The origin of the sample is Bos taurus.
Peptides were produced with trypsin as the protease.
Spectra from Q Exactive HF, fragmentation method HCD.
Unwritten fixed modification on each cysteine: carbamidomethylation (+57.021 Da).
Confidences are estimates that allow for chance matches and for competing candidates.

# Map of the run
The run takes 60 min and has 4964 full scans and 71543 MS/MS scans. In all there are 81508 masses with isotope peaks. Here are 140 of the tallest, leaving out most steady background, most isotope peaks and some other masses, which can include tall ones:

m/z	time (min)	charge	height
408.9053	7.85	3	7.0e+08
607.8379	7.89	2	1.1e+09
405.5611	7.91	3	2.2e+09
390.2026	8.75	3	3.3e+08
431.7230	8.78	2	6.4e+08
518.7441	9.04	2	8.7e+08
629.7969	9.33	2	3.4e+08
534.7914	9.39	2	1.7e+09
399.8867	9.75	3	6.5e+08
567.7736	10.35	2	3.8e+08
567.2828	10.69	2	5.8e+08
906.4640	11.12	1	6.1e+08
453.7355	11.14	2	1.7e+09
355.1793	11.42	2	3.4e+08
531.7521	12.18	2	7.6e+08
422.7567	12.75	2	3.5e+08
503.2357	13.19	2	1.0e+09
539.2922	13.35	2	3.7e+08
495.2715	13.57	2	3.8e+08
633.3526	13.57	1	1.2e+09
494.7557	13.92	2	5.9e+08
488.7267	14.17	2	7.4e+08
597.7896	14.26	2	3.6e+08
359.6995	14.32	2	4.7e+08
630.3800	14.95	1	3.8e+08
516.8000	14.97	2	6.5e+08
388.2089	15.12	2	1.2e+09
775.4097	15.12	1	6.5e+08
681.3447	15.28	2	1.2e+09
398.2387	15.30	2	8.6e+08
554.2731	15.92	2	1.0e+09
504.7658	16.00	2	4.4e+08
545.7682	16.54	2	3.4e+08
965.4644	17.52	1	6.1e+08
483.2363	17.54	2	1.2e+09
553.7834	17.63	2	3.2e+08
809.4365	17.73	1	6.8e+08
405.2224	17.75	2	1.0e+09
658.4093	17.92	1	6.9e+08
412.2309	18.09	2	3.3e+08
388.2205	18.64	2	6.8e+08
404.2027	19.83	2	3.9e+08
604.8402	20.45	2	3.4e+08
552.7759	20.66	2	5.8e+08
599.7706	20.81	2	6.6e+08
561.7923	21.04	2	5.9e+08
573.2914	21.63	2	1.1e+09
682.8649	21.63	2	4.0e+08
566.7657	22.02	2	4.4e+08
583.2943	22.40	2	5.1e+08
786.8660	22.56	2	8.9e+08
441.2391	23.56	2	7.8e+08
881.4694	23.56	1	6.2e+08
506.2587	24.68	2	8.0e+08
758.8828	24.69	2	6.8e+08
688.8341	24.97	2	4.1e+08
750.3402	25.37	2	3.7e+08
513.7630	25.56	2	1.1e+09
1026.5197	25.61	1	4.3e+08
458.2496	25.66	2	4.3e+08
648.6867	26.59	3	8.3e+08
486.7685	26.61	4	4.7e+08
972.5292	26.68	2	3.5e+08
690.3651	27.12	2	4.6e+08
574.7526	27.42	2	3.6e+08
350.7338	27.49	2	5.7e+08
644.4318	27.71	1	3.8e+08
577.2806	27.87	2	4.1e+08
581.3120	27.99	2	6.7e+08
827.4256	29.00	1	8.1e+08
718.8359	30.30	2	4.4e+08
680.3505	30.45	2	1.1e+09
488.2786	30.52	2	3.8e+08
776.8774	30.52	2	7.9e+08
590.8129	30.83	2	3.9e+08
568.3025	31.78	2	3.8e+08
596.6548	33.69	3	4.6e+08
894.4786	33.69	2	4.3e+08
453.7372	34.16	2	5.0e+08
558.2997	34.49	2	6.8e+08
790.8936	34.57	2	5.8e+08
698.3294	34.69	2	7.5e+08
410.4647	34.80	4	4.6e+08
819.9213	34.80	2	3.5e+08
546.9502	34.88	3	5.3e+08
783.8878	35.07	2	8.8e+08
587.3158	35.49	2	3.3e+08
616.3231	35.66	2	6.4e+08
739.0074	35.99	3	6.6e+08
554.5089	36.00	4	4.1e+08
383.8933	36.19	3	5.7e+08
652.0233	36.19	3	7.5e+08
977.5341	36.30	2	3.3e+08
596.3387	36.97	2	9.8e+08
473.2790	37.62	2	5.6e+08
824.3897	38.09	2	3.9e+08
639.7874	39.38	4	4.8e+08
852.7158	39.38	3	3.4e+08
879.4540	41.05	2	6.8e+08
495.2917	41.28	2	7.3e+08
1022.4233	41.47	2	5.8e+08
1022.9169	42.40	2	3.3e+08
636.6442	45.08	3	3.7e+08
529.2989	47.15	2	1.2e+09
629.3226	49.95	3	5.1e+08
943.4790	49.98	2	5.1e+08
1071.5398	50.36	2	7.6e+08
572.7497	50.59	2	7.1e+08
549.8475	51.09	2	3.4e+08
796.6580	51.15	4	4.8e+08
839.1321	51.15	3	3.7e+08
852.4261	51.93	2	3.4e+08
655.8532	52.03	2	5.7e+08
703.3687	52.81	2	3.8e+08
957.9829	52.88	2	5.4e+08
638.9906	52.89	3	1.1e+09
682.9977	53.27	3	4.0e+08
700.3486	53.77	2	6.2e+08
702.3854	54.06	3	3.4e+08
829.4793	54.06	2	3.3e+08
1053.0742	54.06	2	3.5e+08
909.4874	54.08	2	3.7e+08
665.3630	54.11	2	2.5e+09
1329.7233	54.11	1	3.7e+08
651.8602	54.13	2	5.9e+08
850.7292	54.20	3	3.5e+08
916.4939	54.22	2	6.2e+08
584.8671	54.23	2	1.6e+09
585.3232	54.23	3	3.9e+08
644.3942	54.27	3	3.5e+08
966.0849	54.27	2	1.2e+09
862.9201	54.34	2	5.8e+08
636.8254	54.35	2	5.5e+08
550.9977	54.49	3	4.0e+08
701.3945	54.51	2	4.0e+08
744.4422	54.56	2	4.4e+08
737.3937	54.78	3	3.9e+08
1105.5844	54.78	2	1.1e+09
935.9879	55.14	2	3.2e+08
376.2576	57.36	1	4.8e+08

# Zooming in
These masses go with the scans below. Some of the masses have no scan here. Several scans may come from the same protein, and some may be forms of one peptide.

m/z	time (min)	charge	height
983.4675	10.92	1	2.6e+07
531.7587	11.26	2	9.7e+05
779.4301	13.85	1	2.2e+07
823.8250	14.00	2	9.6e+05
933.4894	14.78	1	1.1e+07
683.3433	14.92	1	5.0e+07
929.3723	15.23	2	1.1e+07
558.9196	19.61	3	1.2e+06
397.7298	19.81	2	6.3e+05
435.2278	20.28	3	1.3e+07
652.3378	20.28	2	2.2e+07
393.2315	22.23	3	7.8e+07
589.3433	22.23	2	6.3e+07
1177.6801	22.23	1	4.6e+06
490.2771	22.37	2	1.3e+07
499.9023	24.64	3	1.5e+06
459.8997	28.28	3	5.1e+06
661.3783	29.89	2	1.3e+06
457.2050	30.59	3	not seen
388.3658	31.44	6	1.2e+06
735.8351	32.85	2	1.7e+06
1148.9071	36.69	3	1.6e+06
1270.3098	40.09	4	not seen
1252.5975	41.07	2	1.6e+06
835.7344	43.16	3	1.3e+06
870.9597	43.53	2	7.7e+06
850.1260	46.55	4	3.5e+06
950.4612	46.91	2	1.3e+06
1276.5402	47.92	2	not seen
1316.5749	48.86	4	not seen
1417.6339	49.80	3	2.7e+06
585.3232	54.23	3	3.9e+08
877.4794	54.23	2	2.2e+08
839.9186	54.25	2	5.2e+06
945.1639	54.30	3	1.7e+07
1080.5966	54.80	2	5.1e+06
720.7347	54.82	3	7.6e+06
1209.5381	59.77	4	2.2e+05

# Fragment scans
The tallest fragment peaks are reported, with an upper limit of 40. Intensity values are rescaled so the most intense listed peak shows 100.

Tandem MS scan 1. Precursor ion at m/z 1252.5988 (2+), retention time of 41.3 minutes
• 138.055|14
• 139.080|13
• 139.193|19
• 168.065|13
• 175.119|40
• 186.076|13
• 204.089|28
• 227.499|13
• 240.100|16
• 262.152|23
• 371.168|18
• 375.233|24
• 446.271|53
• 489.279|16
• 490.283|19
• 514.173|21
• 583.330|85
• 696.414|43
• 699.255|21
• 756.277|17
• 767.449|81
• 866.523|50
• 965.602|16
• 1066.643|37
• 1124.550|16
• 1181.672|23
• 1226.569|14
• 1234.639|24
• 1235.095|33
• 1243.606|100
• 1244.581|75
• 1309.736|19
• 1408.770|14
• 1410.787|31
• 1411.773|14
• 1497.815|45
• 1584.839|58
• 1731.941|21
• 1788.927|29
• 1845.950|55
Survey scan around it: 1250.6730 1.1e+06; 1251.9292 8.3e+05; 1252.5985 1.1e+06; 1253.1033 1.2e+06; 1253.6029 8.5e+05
Match: QQNCQGGFSSTQDTVVALHALSR (confidence 0.99)
From: Alpha-2-macroglobulin (A2M, Q7SIH1)
Peak identities:
175.119	y1
240.100	b2-17
262.152	y2
371.168	b3
375.233	y3
446.271	y4
514.173	b4-17
583.330	y5
696.414	y6
699.255	b6-17
756.277	b7-17
767.449	y7
866.523	y8
965.602	y9
1066.643	y10
1124.550	y21(2+)
1181.672	y11
1243.606	precursor-18(2+)
1309.736	y12
1410.787	y13
1497.815	y14
1584.839	y15
1788.927	y17
1845.950	y18

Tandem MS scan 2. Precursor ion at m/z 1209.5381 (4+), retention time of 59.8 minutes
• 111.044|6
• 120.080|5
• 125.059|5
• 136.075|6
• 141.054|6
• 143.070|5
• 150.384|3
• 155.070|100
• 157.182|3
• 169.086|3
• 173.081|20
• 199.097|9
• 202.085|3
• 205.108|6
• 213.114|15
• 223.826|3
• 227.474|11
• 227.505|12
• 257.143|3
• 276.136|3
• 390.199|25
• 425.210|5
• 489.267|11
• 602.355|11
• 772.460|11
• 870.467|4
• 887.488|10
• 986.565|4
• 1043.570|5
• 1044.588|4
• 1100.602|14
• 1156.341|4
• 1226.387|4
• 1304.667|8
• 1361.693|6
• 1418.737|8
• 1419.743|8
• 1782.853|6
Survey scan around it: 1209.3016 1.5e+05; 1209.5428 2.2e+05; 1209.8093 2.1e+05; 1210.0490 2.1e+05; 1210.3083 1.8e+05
Match: not identified

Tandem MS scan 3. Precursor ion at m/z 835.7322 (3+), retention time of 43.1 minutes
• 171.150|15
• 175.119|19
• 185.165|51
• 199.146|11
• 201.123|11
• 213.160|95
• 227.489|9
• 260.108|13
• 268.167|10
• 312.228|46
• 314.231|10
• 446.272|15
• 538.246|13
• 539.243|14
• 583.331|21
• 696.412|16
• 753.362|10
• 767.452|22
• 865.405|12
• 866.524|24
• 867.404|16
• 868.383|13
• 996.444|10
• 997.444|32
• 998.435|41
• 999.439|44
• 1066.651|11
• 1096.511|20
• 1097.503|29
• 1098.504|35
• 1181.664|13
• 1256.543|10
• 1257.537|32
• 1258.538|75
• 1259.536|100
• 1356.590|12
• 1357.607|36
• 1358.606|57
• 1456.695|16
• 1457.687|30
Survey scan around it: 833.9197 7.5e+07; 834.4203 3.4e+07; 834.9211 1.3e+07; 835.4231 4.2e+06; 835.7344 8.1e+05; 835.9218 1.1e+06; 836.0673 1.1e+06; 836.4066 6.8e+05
Match: QQN[+0.9840]CQGGFSSTQDTVVALHALSR (confidence 0.50); or QQNCQGGFSSTQDTVVALHALSR via the M+1 peak (confidence 0.10); or QQ[+0.9840]NCQGGFSSTQDTVVALHALSR (confidence 0.10); or QQNCQGGFSSTQ[+0.9840]DTVVALHALSR (confidence 0.10); or another sequence or form (confidence 0.20)
From: Alpha-2-macroglobulin (A2M, Q7SIH1), if the peptide is right
Peak identities (top candidate):
175.119	y1
446.272	y4
583.331	y5
696.412	y6
767.452	y7
866.524	y8
1181.664	y11

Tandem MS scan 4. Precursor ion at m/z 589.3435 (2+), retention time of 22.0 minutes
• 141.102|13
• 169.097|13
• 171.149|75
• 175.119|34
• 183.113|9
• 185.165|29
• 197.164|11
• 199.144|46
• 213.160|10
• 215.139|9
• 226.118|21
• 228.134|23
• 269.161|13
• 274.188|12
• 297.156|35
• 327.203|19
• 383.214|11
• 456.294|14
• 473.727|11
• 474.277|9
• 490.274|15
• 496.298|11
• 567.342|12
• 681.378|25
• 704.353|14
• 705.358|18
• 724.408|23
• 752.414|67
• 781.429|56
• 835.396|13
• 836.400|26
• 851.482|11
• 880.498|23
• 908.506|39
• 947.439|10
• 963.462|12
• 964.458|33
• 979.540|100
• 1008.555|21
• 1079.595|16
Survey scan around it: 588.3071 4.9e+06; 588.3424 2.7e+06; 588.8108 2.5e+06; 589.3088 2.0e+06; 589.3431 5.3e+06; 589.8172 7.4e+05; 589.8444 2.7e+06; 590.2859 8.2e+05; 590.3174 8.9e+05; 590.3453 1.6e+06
Match: VVAGVANALAHR (confidence 0.99)
From: Hemoglobin subunit beta (HBB, P02070) (or a close relative)
Peak identities:
171.149	a2
175.119	y1
199.144	b2
228.134	int. VAG
327.203	b4
383.214	y3
490.274	y10(2+)
496.298	y4
681.378	y6
752.414	y7
851.482	y8
908.506	y9
979.540	y10

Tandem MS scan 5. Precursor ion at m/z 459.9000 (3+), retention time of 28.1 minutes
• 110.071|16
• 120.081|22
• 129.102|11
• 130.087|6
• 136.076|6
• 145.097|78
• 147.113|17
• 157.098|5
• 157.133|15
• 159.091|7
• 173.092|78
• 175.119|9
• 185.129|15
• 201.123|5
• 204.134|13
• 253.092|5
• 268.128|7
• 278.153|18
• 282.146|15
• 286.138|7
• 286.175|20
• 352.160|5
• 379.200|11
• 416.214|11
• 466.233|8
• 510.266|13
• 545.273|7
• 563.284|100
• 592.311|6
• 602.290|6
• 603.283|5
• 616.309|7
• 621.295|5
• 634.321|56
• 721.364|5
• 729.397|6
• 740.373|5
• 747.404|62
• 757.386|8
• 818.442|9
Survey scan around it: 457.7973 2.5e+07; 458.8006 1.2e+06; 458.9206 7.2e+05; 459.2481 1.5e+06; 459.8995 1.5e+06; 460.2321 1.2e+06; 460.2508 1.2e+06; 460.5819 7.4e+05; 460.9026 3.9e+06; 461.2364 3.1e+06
Match: DGPVLSSSASPGFR via the M+1 peak (confidence 0.85); or another sequence or form (confidence 0.15)
From: Serine/threonine-protein kinase PRP4 homolog (PRP4K, A0A3Q1MNY8)
Peak identities:
120.081	imm. F
175.119	y1
282.146	y5(2+)
379.200	y3
545.273	y5-18
563.284	y5
616.309	y6-18
634.321	y6

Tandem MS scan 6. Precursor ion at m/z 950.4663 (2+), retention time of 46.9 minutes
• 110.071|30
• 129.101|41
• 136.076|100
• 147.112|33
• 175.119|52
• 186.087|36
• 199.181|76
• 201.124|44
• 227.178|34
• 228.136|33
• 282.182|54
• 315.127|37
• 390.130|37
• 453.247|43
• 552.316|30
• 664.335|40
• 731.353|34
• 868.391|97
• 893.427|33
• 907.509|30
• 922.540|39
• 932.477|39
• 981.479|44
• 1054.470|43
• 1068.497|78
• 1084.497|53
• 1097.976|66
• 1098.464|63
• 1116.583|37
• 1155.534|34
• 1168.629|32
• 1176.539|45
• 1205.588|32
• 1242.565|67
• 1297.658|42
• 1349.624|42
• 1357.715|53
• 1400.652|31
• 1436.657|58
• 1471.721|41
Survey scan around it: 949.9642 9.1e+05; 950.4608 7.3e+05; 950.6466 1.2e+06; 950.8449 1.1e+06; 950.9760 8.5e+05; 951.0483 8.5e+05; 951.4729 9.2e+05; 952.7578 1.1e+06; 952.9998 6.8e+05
Match: IIDSARSAYQEAMDISK via the M+2 peak (confidence 0.55); or IIDSARSAYQ[+0.9840]EAMDISK via the M+1 peak (confidence 0.10); or another sequence or form (confidence 0.35)
From: 14-3-3 protein sigma (SFN, Q0VC36), if the peptide is right
Peak identities (top candidate):
129.101	y1-18
136.076	imm. Y
147.112	y1
199.181	a2
227.178	b2
664.335	y6
1084.497	y9
1155.534	y10
1242.565	y11
1436.657	b13

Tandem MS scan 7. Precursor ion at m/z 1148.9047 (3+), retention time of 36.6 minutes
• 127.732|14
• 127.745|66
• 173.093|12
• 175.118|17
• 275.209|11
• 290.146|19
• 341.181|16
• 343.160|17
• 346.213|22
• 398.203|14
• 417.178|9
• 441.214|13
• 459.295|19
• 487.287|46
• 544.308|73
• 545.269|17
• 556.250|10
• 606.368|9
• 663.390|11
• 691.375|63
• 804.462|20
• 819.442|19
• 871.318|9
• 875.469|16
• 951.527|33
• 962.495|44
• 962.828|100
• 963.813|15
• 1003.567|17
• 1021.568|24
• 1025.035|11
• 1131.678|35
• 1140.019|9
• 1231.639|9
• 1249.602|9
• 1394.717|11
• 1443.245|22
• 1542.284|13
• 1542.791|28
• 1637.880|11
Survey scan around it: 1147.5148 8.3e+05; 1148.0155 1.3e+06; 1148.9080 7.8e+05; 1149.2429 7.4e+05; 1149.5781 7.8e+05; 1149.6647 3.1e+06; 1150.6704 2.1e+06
Match: TASTPTPPQTGGGLEPQAN[+0.9840]GETPQVAVVVRPDDR via the M+1 peak (confidence 0.85); or another sequence or form (confidence 0.15)
From: Eukaryotic translation initiation factor 4 gamma 1 (EIF4G1, F1MX04)
Peak identities:
173.093	b2
175.118	y1
290.146	y2
343.160	b4-18
819.442	y15(2+)
1025.035	y19(2+)
1231.639	y24(2+)
1249.602	b14-17
1394.717	y27(2+)
1443.245	y28(2+)
1542.284	y30(2+)
1542.791	y30(2+) iso1
1637.880	y15

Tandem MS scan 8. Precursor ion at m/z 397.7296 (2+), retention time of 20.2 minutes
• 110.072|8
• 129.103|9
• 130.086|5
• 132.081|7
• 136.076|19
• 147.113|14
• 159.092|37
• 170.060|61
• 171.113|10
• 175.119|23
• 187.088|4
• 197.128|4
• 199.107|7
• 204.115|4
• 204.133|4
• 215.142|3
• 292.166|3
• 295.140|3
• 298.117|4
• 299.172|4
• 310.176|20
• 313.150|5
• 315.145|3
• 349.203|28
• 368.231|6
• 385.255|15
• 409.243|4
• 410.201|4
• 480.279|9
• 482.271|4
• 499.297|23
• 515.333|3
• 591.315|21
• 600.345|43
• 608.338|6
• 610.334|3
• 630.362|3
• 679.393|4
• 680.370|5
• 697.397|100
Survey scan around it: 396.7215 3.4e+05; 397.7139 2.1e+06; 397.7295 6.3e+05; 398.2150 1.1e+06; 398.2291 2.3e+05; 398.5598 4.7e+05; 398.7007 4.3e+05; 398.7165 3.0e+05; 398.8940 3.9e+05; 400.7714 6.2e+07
Match: PPTNPIR (confidence 0.99)
From: 14-3-3 protein sigma (SFN, Q0VC36)
Peak identities:
171.113	int. PT-28
175.119	y1
199.107	int. PT
292.166	y5-17(2+)
295.140	int. PTN-18
313.150	int. PTN
349.203	y6(2+)
368.231	y3-17
385.255	y3
410.201	b4
482.271	y4-17
499.297	y4
600.345	y5
679.393	y6-18
680.370	y6-17
697.397	y6

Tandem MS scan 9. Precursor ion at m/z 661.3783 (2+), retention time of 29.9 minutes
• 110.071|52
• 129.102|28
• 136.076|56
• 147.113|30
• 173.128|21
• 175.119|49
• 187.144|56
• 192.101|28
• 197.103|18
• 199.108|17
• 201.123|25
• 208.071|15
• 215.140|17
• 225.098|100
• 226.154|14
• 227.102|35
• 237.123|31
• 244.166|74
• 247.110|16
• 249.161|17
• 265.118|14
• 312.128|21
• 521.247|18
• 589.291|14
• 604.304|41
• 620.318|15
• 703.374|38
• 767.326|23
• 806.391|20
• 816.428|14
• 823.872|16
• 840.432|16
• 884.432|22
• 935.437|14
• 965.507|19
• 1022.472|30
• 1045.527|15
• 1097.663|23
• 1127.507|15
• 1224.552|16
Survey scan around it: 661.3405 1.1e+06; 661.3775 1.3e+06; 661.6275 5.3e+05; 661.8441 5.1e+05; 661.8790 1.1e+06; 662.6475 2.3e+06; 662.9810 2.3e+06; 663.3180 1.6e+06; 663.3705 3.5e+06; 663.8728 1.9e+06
Match: SHSLLVEQALPK (confidence 0.90)
From: 5'-nucleotidase (NT5C3A, A0AAA9T1X7)
Peak identities:
110.071	imm. H
129.102	y1-18
147.113	y1
197.103	a2
225.098	b2
226.154	y2-18
244.166	y2
312.128	b3
965.507	b9
1097.663	y10
Likely interfering peptide: YTVQDESHSEWVSCVR/3 at m/z 661.29, with y1 175.119, b2 265.118, y4 521.247, y5 620.318, y7 935.437, y8 1022.472

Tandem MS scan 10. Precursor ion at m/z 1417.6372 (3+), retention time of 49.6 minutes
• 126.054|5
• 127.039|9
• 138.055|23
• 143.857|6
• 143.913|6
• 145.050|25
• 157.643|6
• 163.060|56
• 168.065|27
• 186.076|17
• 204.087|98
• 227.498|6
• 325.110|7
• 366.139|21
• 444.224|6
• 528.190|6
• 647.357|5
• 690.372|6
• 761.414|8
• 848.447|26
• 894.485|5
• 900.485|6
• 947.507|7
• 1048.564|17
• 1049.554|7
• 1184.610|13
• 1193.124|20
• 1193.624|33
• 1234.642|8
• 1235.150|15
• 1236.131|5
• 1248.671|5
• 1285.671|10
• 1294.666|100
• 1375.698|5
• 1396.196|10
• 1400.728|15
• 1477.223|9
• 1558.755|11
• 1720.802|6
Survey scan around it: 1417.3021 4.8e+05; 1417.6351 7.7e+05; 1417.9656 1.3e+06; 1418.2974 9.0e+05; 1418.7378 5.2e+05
Match: GCLLLSHLN[+1864.6342]ETVTVSASLESVR via the M+1 peak (confidence 0.90)
From: Alpha-2-macroglobulin (A2M, Q7SIH1)
Peak identities:
138.055	HexNAc fragment
168.065	HexNAc-2H2O
186.076	HexNAc-H2O
204.087	HexNAc
366.139	HexHexNAc
444.224	b4
528.190	Hex2HexNAc
690.372	y6
761.414	y7
848.447	y8
894.485	b8
947.507	y9
1048.564	y10
1193.124	Y0(2+)
1193.624	Y0(2+) iso1
1248.671	y12
1294.666	Y1(2+)
1396.196	Y2(2+)
1477.223	Y3(2+)

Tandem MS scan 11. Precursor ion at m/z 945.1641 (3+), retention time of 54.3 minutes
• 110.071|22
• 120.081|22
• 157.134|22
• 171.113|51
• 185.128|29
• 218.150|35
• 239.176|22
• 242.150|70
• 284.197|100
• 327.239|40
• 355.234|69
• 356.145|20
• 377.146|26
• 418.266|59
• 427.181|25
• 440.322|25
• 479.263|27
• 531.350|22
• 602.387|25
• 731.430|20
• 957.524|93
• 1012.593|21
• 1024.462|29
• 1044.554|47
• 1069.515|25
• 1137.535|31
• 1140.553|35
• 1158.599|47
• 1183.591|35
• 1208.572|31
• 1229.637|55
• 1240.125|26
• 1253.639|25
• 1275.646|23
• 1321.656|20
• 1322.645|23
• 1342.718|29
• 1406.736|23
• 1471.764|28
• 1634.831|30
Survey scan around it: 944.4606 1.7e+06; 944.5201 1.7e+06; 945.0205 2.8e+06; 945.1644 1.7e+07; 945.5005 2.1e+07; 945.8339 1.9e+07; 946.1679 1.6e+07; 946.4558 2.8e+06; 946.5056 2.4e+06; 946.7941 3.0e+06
Match: LGLALNFSVFHYEIANSPEEAISLAK (confidence 0.99)
From: 14-3-3 protein sigma (SFN, Q0VC36)
Peak identities:
110.071	imm. H
120.081	imm. F
157.134	int. LA-28
171.113	b2
185.128	int. LA
218.150	y2
242.150	int. GLA
284.197	b3
327.239	a4
355.234	b4
356.145	int. PEE
418.266	y4
427.181	int. PEEA
479.263	y9(2+)
531.350	y5
602.387	y6
731.430	y7
957.524	y9
1044.554	y10
1158.599	y11
1183.591	y21(2+)
1229.637	y12
1240.125	y22(2+)
1275.646	y23(2+)
1342.718	y13
1471.764	y14
1634.831	y15

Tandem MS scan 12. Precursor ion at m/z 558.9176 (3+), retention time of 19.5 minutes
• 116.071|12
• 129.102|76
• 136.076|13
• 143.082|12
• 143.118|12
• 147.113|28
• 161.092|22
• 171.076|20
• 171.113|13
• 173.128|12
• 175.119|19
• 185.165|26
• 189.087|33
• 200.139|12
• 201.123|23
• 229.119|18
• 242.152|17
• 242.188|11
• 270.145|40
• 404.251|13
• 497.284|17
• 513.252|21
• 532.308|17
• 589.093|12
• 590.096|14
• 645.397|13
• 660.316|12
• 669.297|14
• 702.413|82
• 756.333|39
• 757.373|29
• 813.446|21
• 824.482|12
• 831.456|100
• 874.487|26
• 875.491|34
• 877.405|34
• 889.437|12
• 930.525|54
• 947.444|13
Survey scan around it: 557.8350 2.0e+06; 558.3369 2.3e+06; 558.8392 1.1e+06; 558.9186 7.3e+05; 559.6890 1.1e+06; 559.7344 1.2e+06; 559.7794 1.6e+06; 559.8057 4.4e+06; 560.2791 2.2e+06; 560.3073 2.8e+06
Match: GVVSDHCYPFSGHGR (confidence 0.90)
From: Tubulointerstitial nephritis antigen like 1 (TINAGL1, E1B9H1)
Peak identities:
129.102	a2
136.076	imm. Y
175.119	y1
513.252	y5
660.316	y6
757.373	y7

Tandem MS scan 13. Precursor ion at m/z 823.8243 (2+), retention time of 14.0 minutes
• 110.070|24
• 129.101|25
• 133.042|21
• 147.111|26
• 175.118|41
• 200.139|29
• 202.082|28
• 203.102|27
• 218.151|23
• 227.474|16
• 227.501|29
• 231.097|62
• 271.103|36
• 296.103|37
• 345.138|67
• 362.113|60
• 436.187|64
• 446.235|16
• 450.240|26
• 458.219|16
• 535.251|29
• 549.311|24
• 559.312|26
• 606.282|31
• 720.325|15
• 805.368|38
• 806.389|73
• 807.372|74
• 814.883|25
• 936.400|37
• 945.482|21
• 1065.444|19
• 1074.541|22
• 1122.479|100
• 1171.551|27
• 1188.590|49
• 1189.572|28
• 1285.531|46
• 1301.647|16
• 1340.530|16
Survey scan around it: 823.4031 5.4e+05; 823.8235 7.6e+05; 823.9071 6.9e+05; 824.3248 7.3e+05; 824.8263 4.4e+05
Match: SNCYGEESNAVCEK (confidence 0.99)
From: Alpha-2-macroglobulin (A2M, Q7SIH1)
Peak identities:
129.101	y1-18
133.042	imm. C(cam)
147.111	y1
202.082	b2
362.113	b3
436.187	y3
535.251	y4
606.282	y5
720.325	y6
807.372	y7
936.400	y8
1065.444	y9
1122.479	y10
1285.531	y11

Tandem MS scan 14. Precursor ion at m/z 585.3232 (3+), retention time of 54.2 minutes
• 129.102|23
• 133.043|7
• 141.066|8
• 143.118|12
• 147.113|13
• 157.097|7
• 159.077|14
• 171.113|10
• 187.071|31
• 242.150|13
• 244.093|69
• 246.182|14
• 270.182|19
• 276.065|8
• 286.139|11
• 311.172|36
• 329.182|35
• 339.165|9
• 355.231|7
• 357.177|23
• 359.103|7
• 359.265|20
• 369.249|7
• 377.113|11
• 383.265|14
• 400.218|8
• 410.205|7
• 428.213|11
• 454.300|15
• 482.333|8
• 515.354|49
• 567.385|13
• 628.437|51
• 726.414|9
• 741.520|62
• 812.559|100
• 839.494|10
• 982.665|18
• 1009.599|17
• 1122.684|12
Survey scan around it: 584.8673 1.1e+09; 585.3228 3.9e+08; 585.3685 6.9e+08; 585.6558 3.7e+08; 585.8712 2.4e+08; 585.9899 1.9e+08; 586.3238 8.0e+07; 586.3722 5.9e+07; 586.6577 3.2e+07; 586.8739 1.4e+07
Match: GVCDTVLGLLDTHLIK (confidence 0.90)
From: 14-3-3 protein sigma (SFN, Q0VC36)
Peak identities:
129.102	a2
133.043	imm. C(cam)
147.113	y1
157.097	b2
726.414	y6
839.494	y7
1009.599	y9
1122.684	y10
Likely interfering peptide: ADGLALIGVLVK/2 at m/z 584.87, with b2 187.071, b3 244.093, y2 246.182, b4 357.177, y3 359.265, b5 428.213, y5 515.354, y6 628.437, y7 741.520, y8 812.559, y10 982.665

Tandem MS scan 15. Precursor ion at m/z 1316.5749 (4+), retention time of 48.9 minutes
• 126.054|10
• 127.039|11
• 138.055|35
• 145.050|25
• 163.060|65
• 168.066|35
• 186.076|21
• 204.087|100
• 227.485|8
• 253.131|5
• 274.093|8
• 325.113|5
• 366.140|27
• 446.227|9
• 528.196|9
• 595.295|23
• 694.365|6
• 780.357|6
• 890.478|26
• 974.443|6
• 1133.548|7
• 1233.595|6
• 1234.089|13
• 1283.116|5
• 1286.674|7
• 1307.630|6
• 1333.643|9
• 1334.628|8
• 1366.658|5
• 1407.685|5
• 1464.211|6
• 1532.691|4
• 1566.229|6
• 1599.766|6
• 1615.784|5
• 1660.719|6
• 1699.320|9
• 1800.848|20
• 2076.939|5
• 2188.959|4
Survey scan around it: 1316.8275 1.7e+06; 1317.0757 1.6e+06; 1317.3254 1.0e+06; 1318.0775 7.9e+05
Match: SLGNVN[+1864.6342]FTVSAEAVESQELCGSEVPVVPEHGR via the M+1 peak (confidence 0.90)
From: Alpha-2-macroglobulin (A2M, Q7SIH1)
Peak identities:
138.055	HexNAc fragment
168.066	HexNAc-2H2O
186.076	HexNAc-H2O
204.087	HexNAc
366.140	HexHexNAc
528.196	Hex2HexNAc
595.295	y5
694.365	y6
890.478	y8
1233.595	y23(2+)
1234.089	y23(2+) iso1
1283.116	y24(2+)
1333.643	y25(2+)
1464.211	y27(2+)
1699.320	Y0(2+)
1800.848	Y1(2+)

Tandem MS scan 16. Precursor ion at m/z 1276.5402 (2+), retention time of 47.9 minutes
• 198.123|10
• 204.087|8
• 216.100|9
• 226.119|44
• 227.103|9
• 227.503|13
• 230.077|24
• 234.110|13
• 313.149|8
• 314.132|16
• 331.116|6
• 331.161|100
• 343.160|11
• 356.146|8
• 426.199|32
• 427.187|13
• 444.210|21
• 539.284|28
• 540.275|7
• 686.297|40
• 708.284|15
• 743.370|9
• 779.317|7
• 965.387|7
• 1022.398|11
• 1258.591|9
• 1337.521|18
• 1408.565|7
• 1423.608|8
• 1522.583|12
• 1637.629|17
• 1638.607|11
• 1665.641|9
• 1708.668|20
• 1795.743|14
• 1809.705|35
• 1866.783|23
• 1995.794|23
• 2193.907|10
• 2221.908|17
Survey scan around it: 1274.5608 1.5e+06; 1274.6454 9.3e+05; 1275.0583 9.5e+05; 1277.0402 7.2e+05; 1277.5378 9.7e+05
Match: DNLTLWTADNAGEEGGEAPEEPQS with a sodium ion in place of a proton (+21.982 Da) (unlocalised) (confidence 0.90)
From: 14-3-3 protein sigma (SFN, Q0VC36)
Peak identities:
198.123	int. PQ-28
216.100	y2-18
226.119	int. PQ
227.103	int. PE
230.077	b2
234.110	y2
313.149	y3-18
314.132	y3-17
331.161	y3
343.160	b3
356.146	int. PEE
426.199	b4-18
427.187	b4-17
444.210	b4
539.284	b5-18
540.275	b5-17
686.297	y6
743.370	b6
965.387	y9
1022.398	y10
1337.521	y13
1408.565	y14
1522.583	y15
1637.629	y16
1708.668	y17
1795.743	b17
1809.705	y18
1866.783	b18
1995.794	y19
2221.908	b21

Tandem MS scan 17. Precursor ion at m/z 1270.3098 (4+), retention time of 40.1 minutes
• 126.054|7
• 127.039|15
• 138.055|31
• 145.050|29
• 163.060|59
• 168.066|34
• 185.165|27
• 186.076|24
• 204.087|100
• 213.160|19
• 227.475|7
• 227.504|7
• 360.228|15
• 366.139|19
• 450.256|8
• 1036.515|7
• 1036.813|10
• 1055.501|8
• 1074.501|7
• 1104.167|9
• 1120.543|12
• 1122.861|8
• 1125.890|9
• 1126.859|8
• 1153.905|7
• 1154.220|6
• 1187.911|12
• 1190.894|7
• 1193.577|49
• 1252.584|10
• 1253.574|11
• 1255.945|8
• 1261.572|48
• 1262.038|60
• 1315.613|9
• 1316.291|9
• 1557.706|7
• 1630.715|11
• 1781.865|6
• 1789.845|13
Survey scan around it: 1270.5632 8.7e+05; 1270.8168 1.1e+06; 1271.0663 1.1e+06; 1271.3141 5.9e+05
Match: no reliable match

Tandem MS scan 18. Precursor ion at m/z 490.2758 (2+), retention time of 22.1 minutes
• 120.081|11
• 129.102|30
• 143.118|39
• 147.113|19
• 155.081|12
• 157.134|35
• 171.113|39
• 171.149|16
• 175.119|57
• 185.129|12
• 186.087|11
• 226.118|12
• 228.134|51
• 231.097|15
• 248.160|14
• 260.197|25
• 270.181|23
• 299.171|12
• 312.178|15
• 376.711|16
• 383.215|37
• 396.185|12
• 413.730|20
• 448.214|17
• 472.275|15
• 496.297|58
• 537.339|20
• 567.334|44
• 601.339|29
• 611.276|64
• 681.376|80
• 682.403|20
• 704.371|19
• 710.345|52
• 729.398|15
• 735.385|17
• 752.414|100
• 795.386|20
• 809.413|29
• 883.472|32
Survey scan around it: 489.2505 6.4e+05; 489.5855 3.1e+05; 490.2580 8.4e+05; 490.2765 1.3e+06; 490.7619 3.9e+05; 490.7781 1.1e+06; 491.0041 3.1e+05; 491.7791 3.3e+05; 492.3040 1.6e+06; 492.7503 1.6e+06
Relative to scan 4, this peptide measures about 198.14 Da lighter. The peaks in common include scan 4's y1, y3, y4, y6 and y7.
Match: AGVANALAHR (confidence 0.99)
From: Hemoglobin subunit beta (HBB, P02070) (or a close relative)
Peak identities:
143.118	int. VA-28
157.134	int. AL-28
171.113	int. VA
175.119	y1
185.129	int. AL
186.087	int. AN
228.134	b3
299.171	b4
312.178	y2
376.711	y7(2+)
383.215	y3
396.185	b5-17
496.297	y4
567.334	y5
681.376	y6
735.385	y7-17
752.414	y7

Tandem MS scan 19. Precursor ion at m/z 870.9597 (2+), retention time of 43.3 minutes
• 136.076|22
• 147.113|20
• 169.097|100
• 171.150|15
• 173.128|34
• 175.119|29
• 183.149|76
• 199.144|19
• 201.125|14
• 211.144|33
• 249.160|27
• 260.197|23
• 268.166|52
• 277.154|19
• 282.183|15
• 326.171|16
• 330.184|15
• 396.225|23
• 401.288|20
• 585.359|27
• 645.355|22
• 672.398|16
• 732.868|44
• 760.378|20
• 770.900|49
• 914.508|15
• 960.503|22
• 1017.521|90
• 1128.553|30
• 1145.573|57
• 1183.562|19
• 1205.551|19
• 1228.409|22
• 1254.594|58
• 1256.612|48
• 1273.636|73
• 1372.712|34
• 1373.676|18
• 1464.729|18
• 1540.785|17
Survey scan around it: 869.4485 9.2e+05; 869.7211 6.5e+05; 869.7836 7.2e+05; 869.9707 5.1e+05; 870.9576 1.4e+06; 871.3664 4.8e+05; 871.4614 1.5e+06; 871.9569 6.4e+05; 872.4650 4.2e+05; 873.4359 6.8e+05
Match: SLPAVQQGSLDEDLIR (confidence 0.99)
From: Ubiquitin-like modifier-activating enzyme 1 (UBA1, A3KMV5)
Peak identities:
169.097	int. PA
173.128	a2
175.119	y1
183.149	int. LP-28
201.125	b2
211.144	int. LP
268.166	int. PAV
282.183	int. LPA
396.225	int. PAVQ
401.288	y3
645.355	y5
760.378	y6
770.900	y14(2+)
960.503	y8
1017.521	y9
1128.553	y10-17
1145.573	y10
1256.612	y11-17
1273.636	y11
1372.712	y12
1540.785	y14

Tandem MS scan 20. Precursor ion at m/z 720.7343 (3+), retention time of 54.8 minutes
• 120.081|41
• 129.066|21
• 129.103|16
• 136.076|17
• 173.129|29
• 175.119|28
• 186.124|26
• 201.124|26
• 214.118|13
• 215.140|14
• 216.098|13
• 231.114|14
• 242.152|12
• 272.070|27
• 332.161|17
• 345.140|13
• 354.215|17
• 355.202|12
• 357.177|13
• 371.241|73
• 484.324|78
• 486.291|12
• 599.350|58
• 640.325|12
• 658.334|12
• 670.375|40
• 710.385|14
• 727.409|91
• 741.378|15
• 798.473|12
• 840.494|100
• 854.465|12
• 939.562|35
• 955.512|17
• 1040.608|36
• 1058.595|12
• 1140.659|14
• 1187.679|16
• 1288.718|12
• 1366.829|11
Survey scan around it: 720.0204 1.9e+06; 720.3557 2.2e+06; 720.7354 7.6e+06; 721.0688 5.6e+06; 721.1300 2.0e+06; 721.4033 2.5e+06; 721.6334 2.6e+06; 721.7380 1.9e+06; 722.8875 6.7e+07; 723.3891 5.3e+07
Match: VTNETLTLTFTVLQDIPVR (confidence 0.99)
From: Alpha-2-macroglobulin (A2M, Q7SIH1)
Peak identities:
120.081	imm. F
173.129	a2
175.119	y1
186.124	y3(2+)
201.124	b2
215.140	int. TL
216.098	int. TN
242.152	int. LQ
345.140	int. TNE
354.215	y3-17
355.202	y6-18(2+)
357.177	int. LQD
371.241	y3
484.324	y4
599.350	y5
640.325	b6-18
658.334	b6
710.385	y6-17
727.409	y6
741.378	b7-18
840.494	y7
854.465	b8-18
939.562	y8
955.512	b9-18
1040.608	y9
1187.679	y10
1288.718	y11

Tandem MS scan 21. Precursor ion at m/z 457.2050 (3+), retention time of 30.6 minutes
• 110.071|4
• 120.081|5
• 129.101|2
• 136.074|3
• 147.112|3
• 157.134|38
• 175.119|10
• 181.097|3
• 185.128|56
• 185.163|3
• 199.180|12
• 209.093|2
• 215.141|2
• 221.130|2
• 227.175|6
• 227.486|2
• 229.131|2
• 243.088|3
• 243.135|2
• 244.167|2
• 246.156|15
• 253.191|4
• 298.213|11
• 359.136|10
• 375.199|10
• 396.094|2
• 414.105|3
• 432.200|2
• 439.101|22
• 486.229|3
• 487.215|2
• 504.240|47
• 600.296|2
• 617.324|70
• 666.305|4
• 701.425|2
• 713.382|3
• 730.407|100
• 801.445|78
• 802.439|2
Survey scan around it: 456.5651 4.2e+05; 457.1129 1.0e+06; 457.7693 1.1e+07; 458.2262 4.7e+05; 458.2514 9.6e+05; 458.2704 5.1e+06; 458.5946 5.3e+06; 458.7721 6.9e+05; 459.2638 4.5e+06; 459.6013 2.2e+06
Match: QPFCDGSHFFK (confidence 0.45); or ELGMTDAFEEAR via the M+1 peak (confidence 0.25); or another sequence or form (confidence 0.30)
From: MLLT6, PHD finger containing (MLLT6, F1MLY5), if the peptide is right
Peak identities (top candidate):
110.071	imm. H
120.081	imm. F
129.101	y1-18
147.112	y1
209.093	b2-17
221.130	y3(2+)

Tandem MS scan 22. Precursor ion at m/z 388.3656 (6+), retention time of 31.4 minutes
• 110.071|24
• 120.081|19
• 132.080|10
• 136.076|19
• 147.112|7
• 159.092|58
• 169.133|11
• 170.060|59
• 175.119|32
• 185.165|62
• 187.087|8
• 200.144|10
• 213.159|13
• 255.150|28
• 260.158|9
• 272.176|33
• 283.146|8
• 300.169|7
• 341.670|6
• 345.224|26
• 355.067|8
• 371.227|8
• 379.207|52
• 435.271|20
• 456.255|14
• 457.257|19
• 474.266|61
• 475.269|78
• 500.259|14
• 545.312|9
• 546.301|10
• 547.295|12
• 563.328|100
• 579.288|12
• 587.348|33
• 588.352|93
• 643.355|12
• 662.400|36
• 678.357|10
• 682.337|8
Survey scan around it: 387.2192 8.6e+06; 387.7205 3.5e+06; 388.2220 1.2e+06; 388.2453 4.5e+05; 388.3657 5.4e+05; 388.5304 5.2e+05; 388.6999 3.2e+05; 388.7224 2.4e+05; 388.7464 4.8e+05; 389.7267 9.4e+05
Match: unassigned

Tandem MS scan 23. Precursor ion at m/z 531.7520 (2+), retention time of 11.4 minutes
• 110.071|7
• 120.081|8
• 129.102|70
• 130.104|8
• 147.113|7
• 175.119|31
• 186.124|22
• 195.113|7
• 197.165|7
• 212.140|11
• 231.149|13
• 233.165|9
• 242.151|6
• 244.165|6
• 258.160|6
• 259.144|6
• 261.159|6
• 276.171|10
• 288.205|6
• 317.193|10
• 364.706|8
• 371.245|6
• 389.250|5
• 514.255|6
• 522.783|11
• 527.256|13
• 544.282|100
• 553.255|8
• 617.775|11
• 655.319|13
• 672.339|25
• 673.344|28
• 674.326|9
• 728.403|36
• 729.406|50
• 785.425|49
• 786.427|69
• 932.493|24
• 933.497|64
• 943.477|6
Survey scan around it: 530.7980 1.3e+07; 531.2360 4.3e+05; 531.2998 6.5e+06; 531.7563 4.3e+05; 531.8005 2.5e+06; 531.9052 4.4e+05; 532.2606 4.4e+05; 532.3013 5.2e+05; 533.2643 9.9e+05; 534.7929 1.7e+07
Match: MHAFSPASSK (confidence 0.60); or another sequence or form (confidence 0.40)
From: Laminin subunit alpha-5 (LAMA5, A0A3Q1MA79), if the peptide is right
Peak identities:
110.071	imm. H
120.081	imm. F
129.102	y1-18
130.104	y1-18 iso1
147.113	y1

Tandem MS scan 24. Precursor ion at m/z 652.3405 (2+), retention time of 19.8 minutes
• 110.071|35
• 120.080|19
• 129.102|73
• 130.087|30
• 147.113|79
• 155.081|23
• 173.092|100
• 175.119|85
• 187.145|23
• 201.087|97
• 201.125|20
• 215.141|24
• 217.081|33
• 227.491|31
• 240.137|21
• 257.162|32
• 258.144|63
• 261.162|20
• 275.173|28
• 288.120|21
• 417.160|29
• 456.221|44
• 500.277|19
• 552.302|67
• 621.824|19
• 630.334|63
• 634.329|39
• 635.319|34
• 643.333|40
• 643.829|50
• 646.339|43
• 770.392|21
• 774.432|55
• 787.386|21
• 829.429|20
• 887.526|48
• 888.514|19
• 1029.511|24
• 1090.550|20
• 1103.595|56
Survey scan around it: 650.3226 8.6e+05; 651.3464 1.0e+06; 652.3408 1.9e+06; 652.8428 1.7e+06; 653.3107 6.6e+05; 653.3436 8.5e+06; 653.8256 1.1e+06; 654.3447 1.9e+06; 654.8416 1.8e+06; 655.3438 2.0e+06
Match: AESELKELEQK (confidence 0.99)
From: Myosin-11 (MYH11, A0A3Q1LWN6)
Peak identities:
129.102	y1-18
130.087	y1-17
147.113	y1
173.092	a2
201.087	b2
217.081	int. ES
257.162	y2-18
258.144	y2-17
275.173	y2
288.120	b3
417.160	b4
500.277	y4-17
552.302	y9(2+)
643.333	precursor-18(2+)
643.829	precursor-17(2+)
646.339	y5
774.432	y6
787.386	b7
887.526	y7
1029.511	b9
1103.595	y9

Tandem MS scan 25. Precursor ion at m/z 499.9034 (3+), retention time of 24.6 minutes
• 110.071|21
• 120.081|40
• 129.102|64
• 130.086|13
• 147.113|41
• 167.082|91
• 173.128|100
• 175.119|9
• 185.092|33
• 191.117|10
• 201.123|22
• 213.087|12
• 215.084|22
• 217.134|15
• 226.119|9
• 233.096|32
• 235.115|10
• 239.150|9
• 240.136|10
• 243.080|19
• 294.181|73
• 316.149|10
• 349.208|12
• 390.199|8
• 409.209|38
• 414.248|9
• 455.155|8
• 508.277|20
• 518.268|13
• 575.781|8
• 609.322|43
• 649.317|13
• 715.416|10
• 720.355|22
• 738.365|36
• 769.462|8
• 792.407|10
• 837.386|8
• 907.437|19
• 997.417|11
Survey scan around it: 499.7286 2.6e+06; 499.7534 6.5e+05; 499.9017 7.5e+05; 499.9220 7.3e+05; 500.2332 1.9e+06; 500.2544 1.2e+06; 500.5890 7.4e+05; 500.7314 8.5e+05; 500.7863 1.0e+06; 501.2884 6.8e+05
Match: KQPFCDGSHFFK (confidence 0.90)
From: MLLT6, PHD finger containing (MLLT6, F1MLY5)
Peak identities:
110.071	imm. H
120.081	b2-18(2+)
129.102	y1-18
130.086	y1-17
147.113	y1
239.150	b2-18
240.136	b2-17
294.181	y2
837.386	y7
997.417	y8
Likely interfering peptide: EMETVDFK/2 at m/z 499.73, with y3 409.209, y4 508.277, y5 609.322, y6 738.365

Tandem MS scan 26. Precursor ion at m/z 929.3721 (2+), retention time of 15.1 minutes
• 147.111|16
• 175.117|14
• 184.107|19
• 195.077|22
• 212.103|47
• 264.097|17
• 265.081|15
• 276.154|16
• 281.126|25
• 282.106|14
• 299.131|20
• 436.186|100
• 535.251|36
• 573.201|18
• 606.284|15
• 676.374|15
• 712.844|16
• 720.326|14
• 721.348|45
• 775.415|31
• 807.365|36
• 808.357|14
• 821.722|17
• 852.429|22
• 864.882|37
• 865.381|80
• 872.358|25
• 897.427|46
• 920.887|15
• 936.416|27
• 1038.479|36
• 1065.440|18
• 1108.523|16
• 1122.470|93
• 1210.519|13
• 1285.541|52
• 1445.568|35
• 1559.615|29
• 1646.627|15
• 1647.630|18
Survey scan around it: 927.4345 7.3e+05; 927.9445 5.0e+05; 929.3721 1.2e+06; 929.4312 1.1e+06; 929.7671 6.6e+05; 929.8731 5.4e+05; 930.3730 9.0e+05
Compared with scan 13, this peptide measures about 211.10 Da heavier. Shared peaks include scan 13's y4, y5, y6, y7, y8, y9, y10 and y11. Moved by the same mass: scan 13's b3 to 573.201 (b5 here).
Match: NPSNCYGEESNAVCEK (confidence 0.99)
From: Alpha-2-macroglobulin (A2M, Q7SIH1)
Peak identities:
147.111	y1
184.107	a2
195.077	b2-17
212.103	b2
276.154	y2
281.126	b3-18
282.106	b3-17
299.131	b3
436.186	y3
535.251	y4
573.201	b5
606.284	y5
720.326	y6
807.365	y7
872.358	y15(2+)
936.416	y8
1065.440	y9
1122.470	y10
1285.541	y11
1445.568	y12
1559.615	y13
1646.627	y14
1647.630	y14 iso1

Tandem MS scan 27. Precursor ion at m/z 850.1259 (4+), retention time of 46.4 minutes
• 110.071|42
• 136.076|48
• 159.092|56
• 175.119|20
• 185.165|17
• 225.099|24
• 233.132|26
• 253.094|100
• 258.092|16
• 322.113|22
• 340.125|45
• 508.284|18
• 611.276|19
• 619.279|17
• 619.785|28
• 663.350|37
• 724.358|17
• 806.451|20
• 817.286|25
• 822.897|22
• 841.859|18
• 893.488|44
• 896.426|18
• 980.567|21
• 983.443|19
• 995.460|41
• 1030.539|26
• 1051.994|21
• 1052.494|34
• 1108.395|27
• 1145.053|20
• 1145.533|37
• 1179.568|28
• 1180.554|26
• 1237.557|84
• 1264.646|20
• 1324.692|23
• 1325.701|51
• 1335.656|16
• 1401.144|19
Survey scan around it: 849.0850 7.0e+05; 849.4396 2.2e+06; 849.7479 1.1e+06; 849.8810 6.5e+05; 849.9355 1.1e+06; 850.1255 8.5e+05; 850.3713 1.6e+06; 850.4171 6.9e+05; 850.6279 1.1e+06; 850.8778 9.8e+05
Match: DHSPCYGYQWLSEEHQDAYHSANLVFSR via the M+1 peak (confidence 0.85); or another sequence or form (confidence 0.15)
From: Alpha-2-macroglobulin (A2M, Q7SIH1)
Peak identities:
110.071	imm. H
136.076	imm. Y
159.092	imm. W
175.119	y1
225.099	a2
253.094	b2
258.092	int. PC
322.113	b3-18
340.125	b3
508.284	y4
806.451	y7
817.286	b7
822.897	y14(2+)
893.488	y8
995.460	y17(2+)
1030.539	y9
1051.994	y18(2+)
1052.494	y18(2+) iso1
1108.395	b9
1145.053	y19(2+)
1264.646	y11

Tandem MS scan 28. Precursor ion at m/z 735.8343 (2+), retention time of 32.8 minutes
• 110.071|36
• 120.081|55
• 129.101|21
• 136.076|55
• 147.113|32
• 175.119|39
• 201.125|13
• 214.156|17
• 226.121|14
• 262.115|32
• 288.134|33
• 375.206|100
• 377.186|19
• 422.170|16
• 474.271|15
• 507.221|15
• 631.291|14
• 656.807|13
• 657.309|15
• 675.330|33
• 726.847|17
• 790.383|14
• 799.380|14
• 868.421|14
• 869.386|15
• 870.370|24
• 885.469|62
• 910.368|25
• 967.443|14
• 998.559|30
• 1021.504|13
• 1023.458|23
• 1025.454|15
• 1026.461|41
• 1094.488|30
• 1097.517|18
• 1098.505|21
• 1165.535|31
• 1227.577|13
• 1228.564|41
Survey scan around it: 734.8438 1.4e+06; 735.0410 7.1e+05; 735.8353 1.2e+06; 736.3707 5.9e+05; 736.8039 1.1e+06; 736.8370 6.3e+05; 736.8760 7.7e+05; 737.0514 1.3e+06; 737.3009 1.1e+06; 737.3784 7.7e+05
Match: GTFAALSELHCDK with a sodium ion in place of a proton (+21.982 Da) (unlocalised) (confidence 0.90)
From: Hemoglobin subunit beta (HBB, P02070) (or a close relative)
Peak identities:
110.071	imm. H
120.081	imm. F
129.101	y1-18
147.113	y1
288.134	b3-18
377.186	b4
422.170	y3
656.807	y11(2+)
657.309	y11(2+) iso1
910.368	y7
1023.458	y8
1094.488	y9
1165.535	y10

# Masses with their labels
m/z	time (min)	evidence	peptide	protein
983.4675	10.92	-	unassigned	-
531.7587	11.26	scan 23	MHAFSPASSK (uncertain)	LAMA5, if the peptide is right
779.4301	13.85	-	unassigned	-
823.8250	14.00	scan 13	SNCYGEESNAVCEK	A2M
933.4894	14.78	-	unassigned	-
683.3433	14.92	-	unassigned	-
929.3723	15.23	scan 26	NPSNCYGEESNAVCEK	A2M
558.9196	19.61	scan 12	GVVSDHCYPFSGHGR	TINAGL1
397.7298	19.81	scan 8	PPTNPIR	SFN
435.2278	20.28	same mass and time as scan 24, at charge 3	AESELKELEQK	MYH11
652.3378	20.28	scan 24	AESELKELEQK	MYH11
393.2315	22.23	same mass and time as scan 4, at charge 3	VVAGVANALAHR	HBB (or a close relative)
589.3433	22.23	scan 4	VVAGVANALAHR	HBB (or a close relative)
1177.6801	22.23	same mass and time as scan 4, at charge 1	VVAGVANALAHR	HBB (or a close relative)
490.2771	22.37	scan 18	AGVANALAHR	HBB (or a close relative)
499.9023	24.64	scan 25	KQPFCDGSHFFK	MLLT6
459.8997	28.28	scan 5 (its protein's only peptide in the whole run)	DGPVLSSSASPGFR via the M+1 peak	PRP4K (rests on one peptide)
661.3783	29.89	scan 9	SHSLLVEQALPK	NT5C3A
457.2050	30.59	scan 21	QPFCDGSHFFK (only a guess)	MLLT6, if the peptide is right
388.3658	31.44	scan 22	unassigned	-
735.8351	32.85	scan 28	GTFAALSELHCDK, carrying a sodium ion in place of a proton (+21.982 Da) at an undetermined site	HBB (or a close relative)
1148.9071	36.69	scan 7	TASTPTPPQTGGGLEPQAN[+0.9840]GETPQVAVVVRPDDR via the M+1 peak	EIF4G1
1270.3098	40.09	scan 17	unassigned	-
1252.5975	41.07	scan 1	QQNCQGGFSSTQDTVVALHALSR	A2M
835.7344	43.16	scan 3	QQN[+0.9840]CQGGFSSTQDTVVALHALSR (only a guess)	A2M, if the peptide is right
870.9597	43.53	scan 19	SLPAVQQGSLDEDLIR	UBA1
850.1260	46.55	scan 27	DHSPCYGYQWLSEEHQDAYHSANLVFSR via the M+1 peak	A2M
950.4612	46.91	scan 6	IIDSARSAYQEAMDISK via the M+2 peak (uncertain)	SFN, if the peptide is right
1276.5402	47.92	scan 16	DNLTLWTADNAGEEGGEAPEEPQS with a sodium ion in place of a proton (+21.982 Da) (unlocalised)	SFN
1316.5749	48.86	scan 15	SLGNVN[+1864.6342]FTVSAEAVESQELCGSEVPVVPEHGR via the M+1 peak	A2M
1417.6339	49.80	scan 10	GCLLLSHLN[+1864.6342]ETVTVSASLESVR via the M+1 peak	A2M
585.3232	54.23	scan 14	GVCDTVLGLLDTHLIK	SFN
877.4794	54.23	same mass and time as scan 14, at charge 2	GVCDTVLGLLDTHLIK	SFN
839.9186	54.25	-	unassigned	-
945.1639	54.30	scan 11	LGLALNFSVFHYEIANSPEEAISLAK	SFN
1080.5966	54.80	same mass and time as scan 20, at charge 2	VTNETLTLTFTVLQDIPVR	A2M
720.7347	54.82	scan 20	VTNETLTLTFTVLQDIPVR	A2M
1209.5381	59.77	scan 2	unassigned	-

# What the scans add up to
- Scans 1, 10, 13, 15, 20, 26 and 27: 7 peptides of Alpha-2-macroglobulin (A2M, Q7SIH1). These scans cover residues 47-68, 274-289, 427-454, 865-896, 1278-1300 and 1458-1476 of its 1510 residues. Scan 3 may belong here too.
- Scans 4, 18 and 28: 3 peptides of Hemoglobin subunit beta (HBB, P02070). These scans cover residues 82-94 and 132-143 of its 145 residues.
- Scans 8, 11, 14 and 16: 4 peptides of 14-3-3 protein sigma (SFN, Q0VC36). These scans cover residues 94-109, 163-195 and 225-248 of its 248 residues. Scan 6 may belong here too.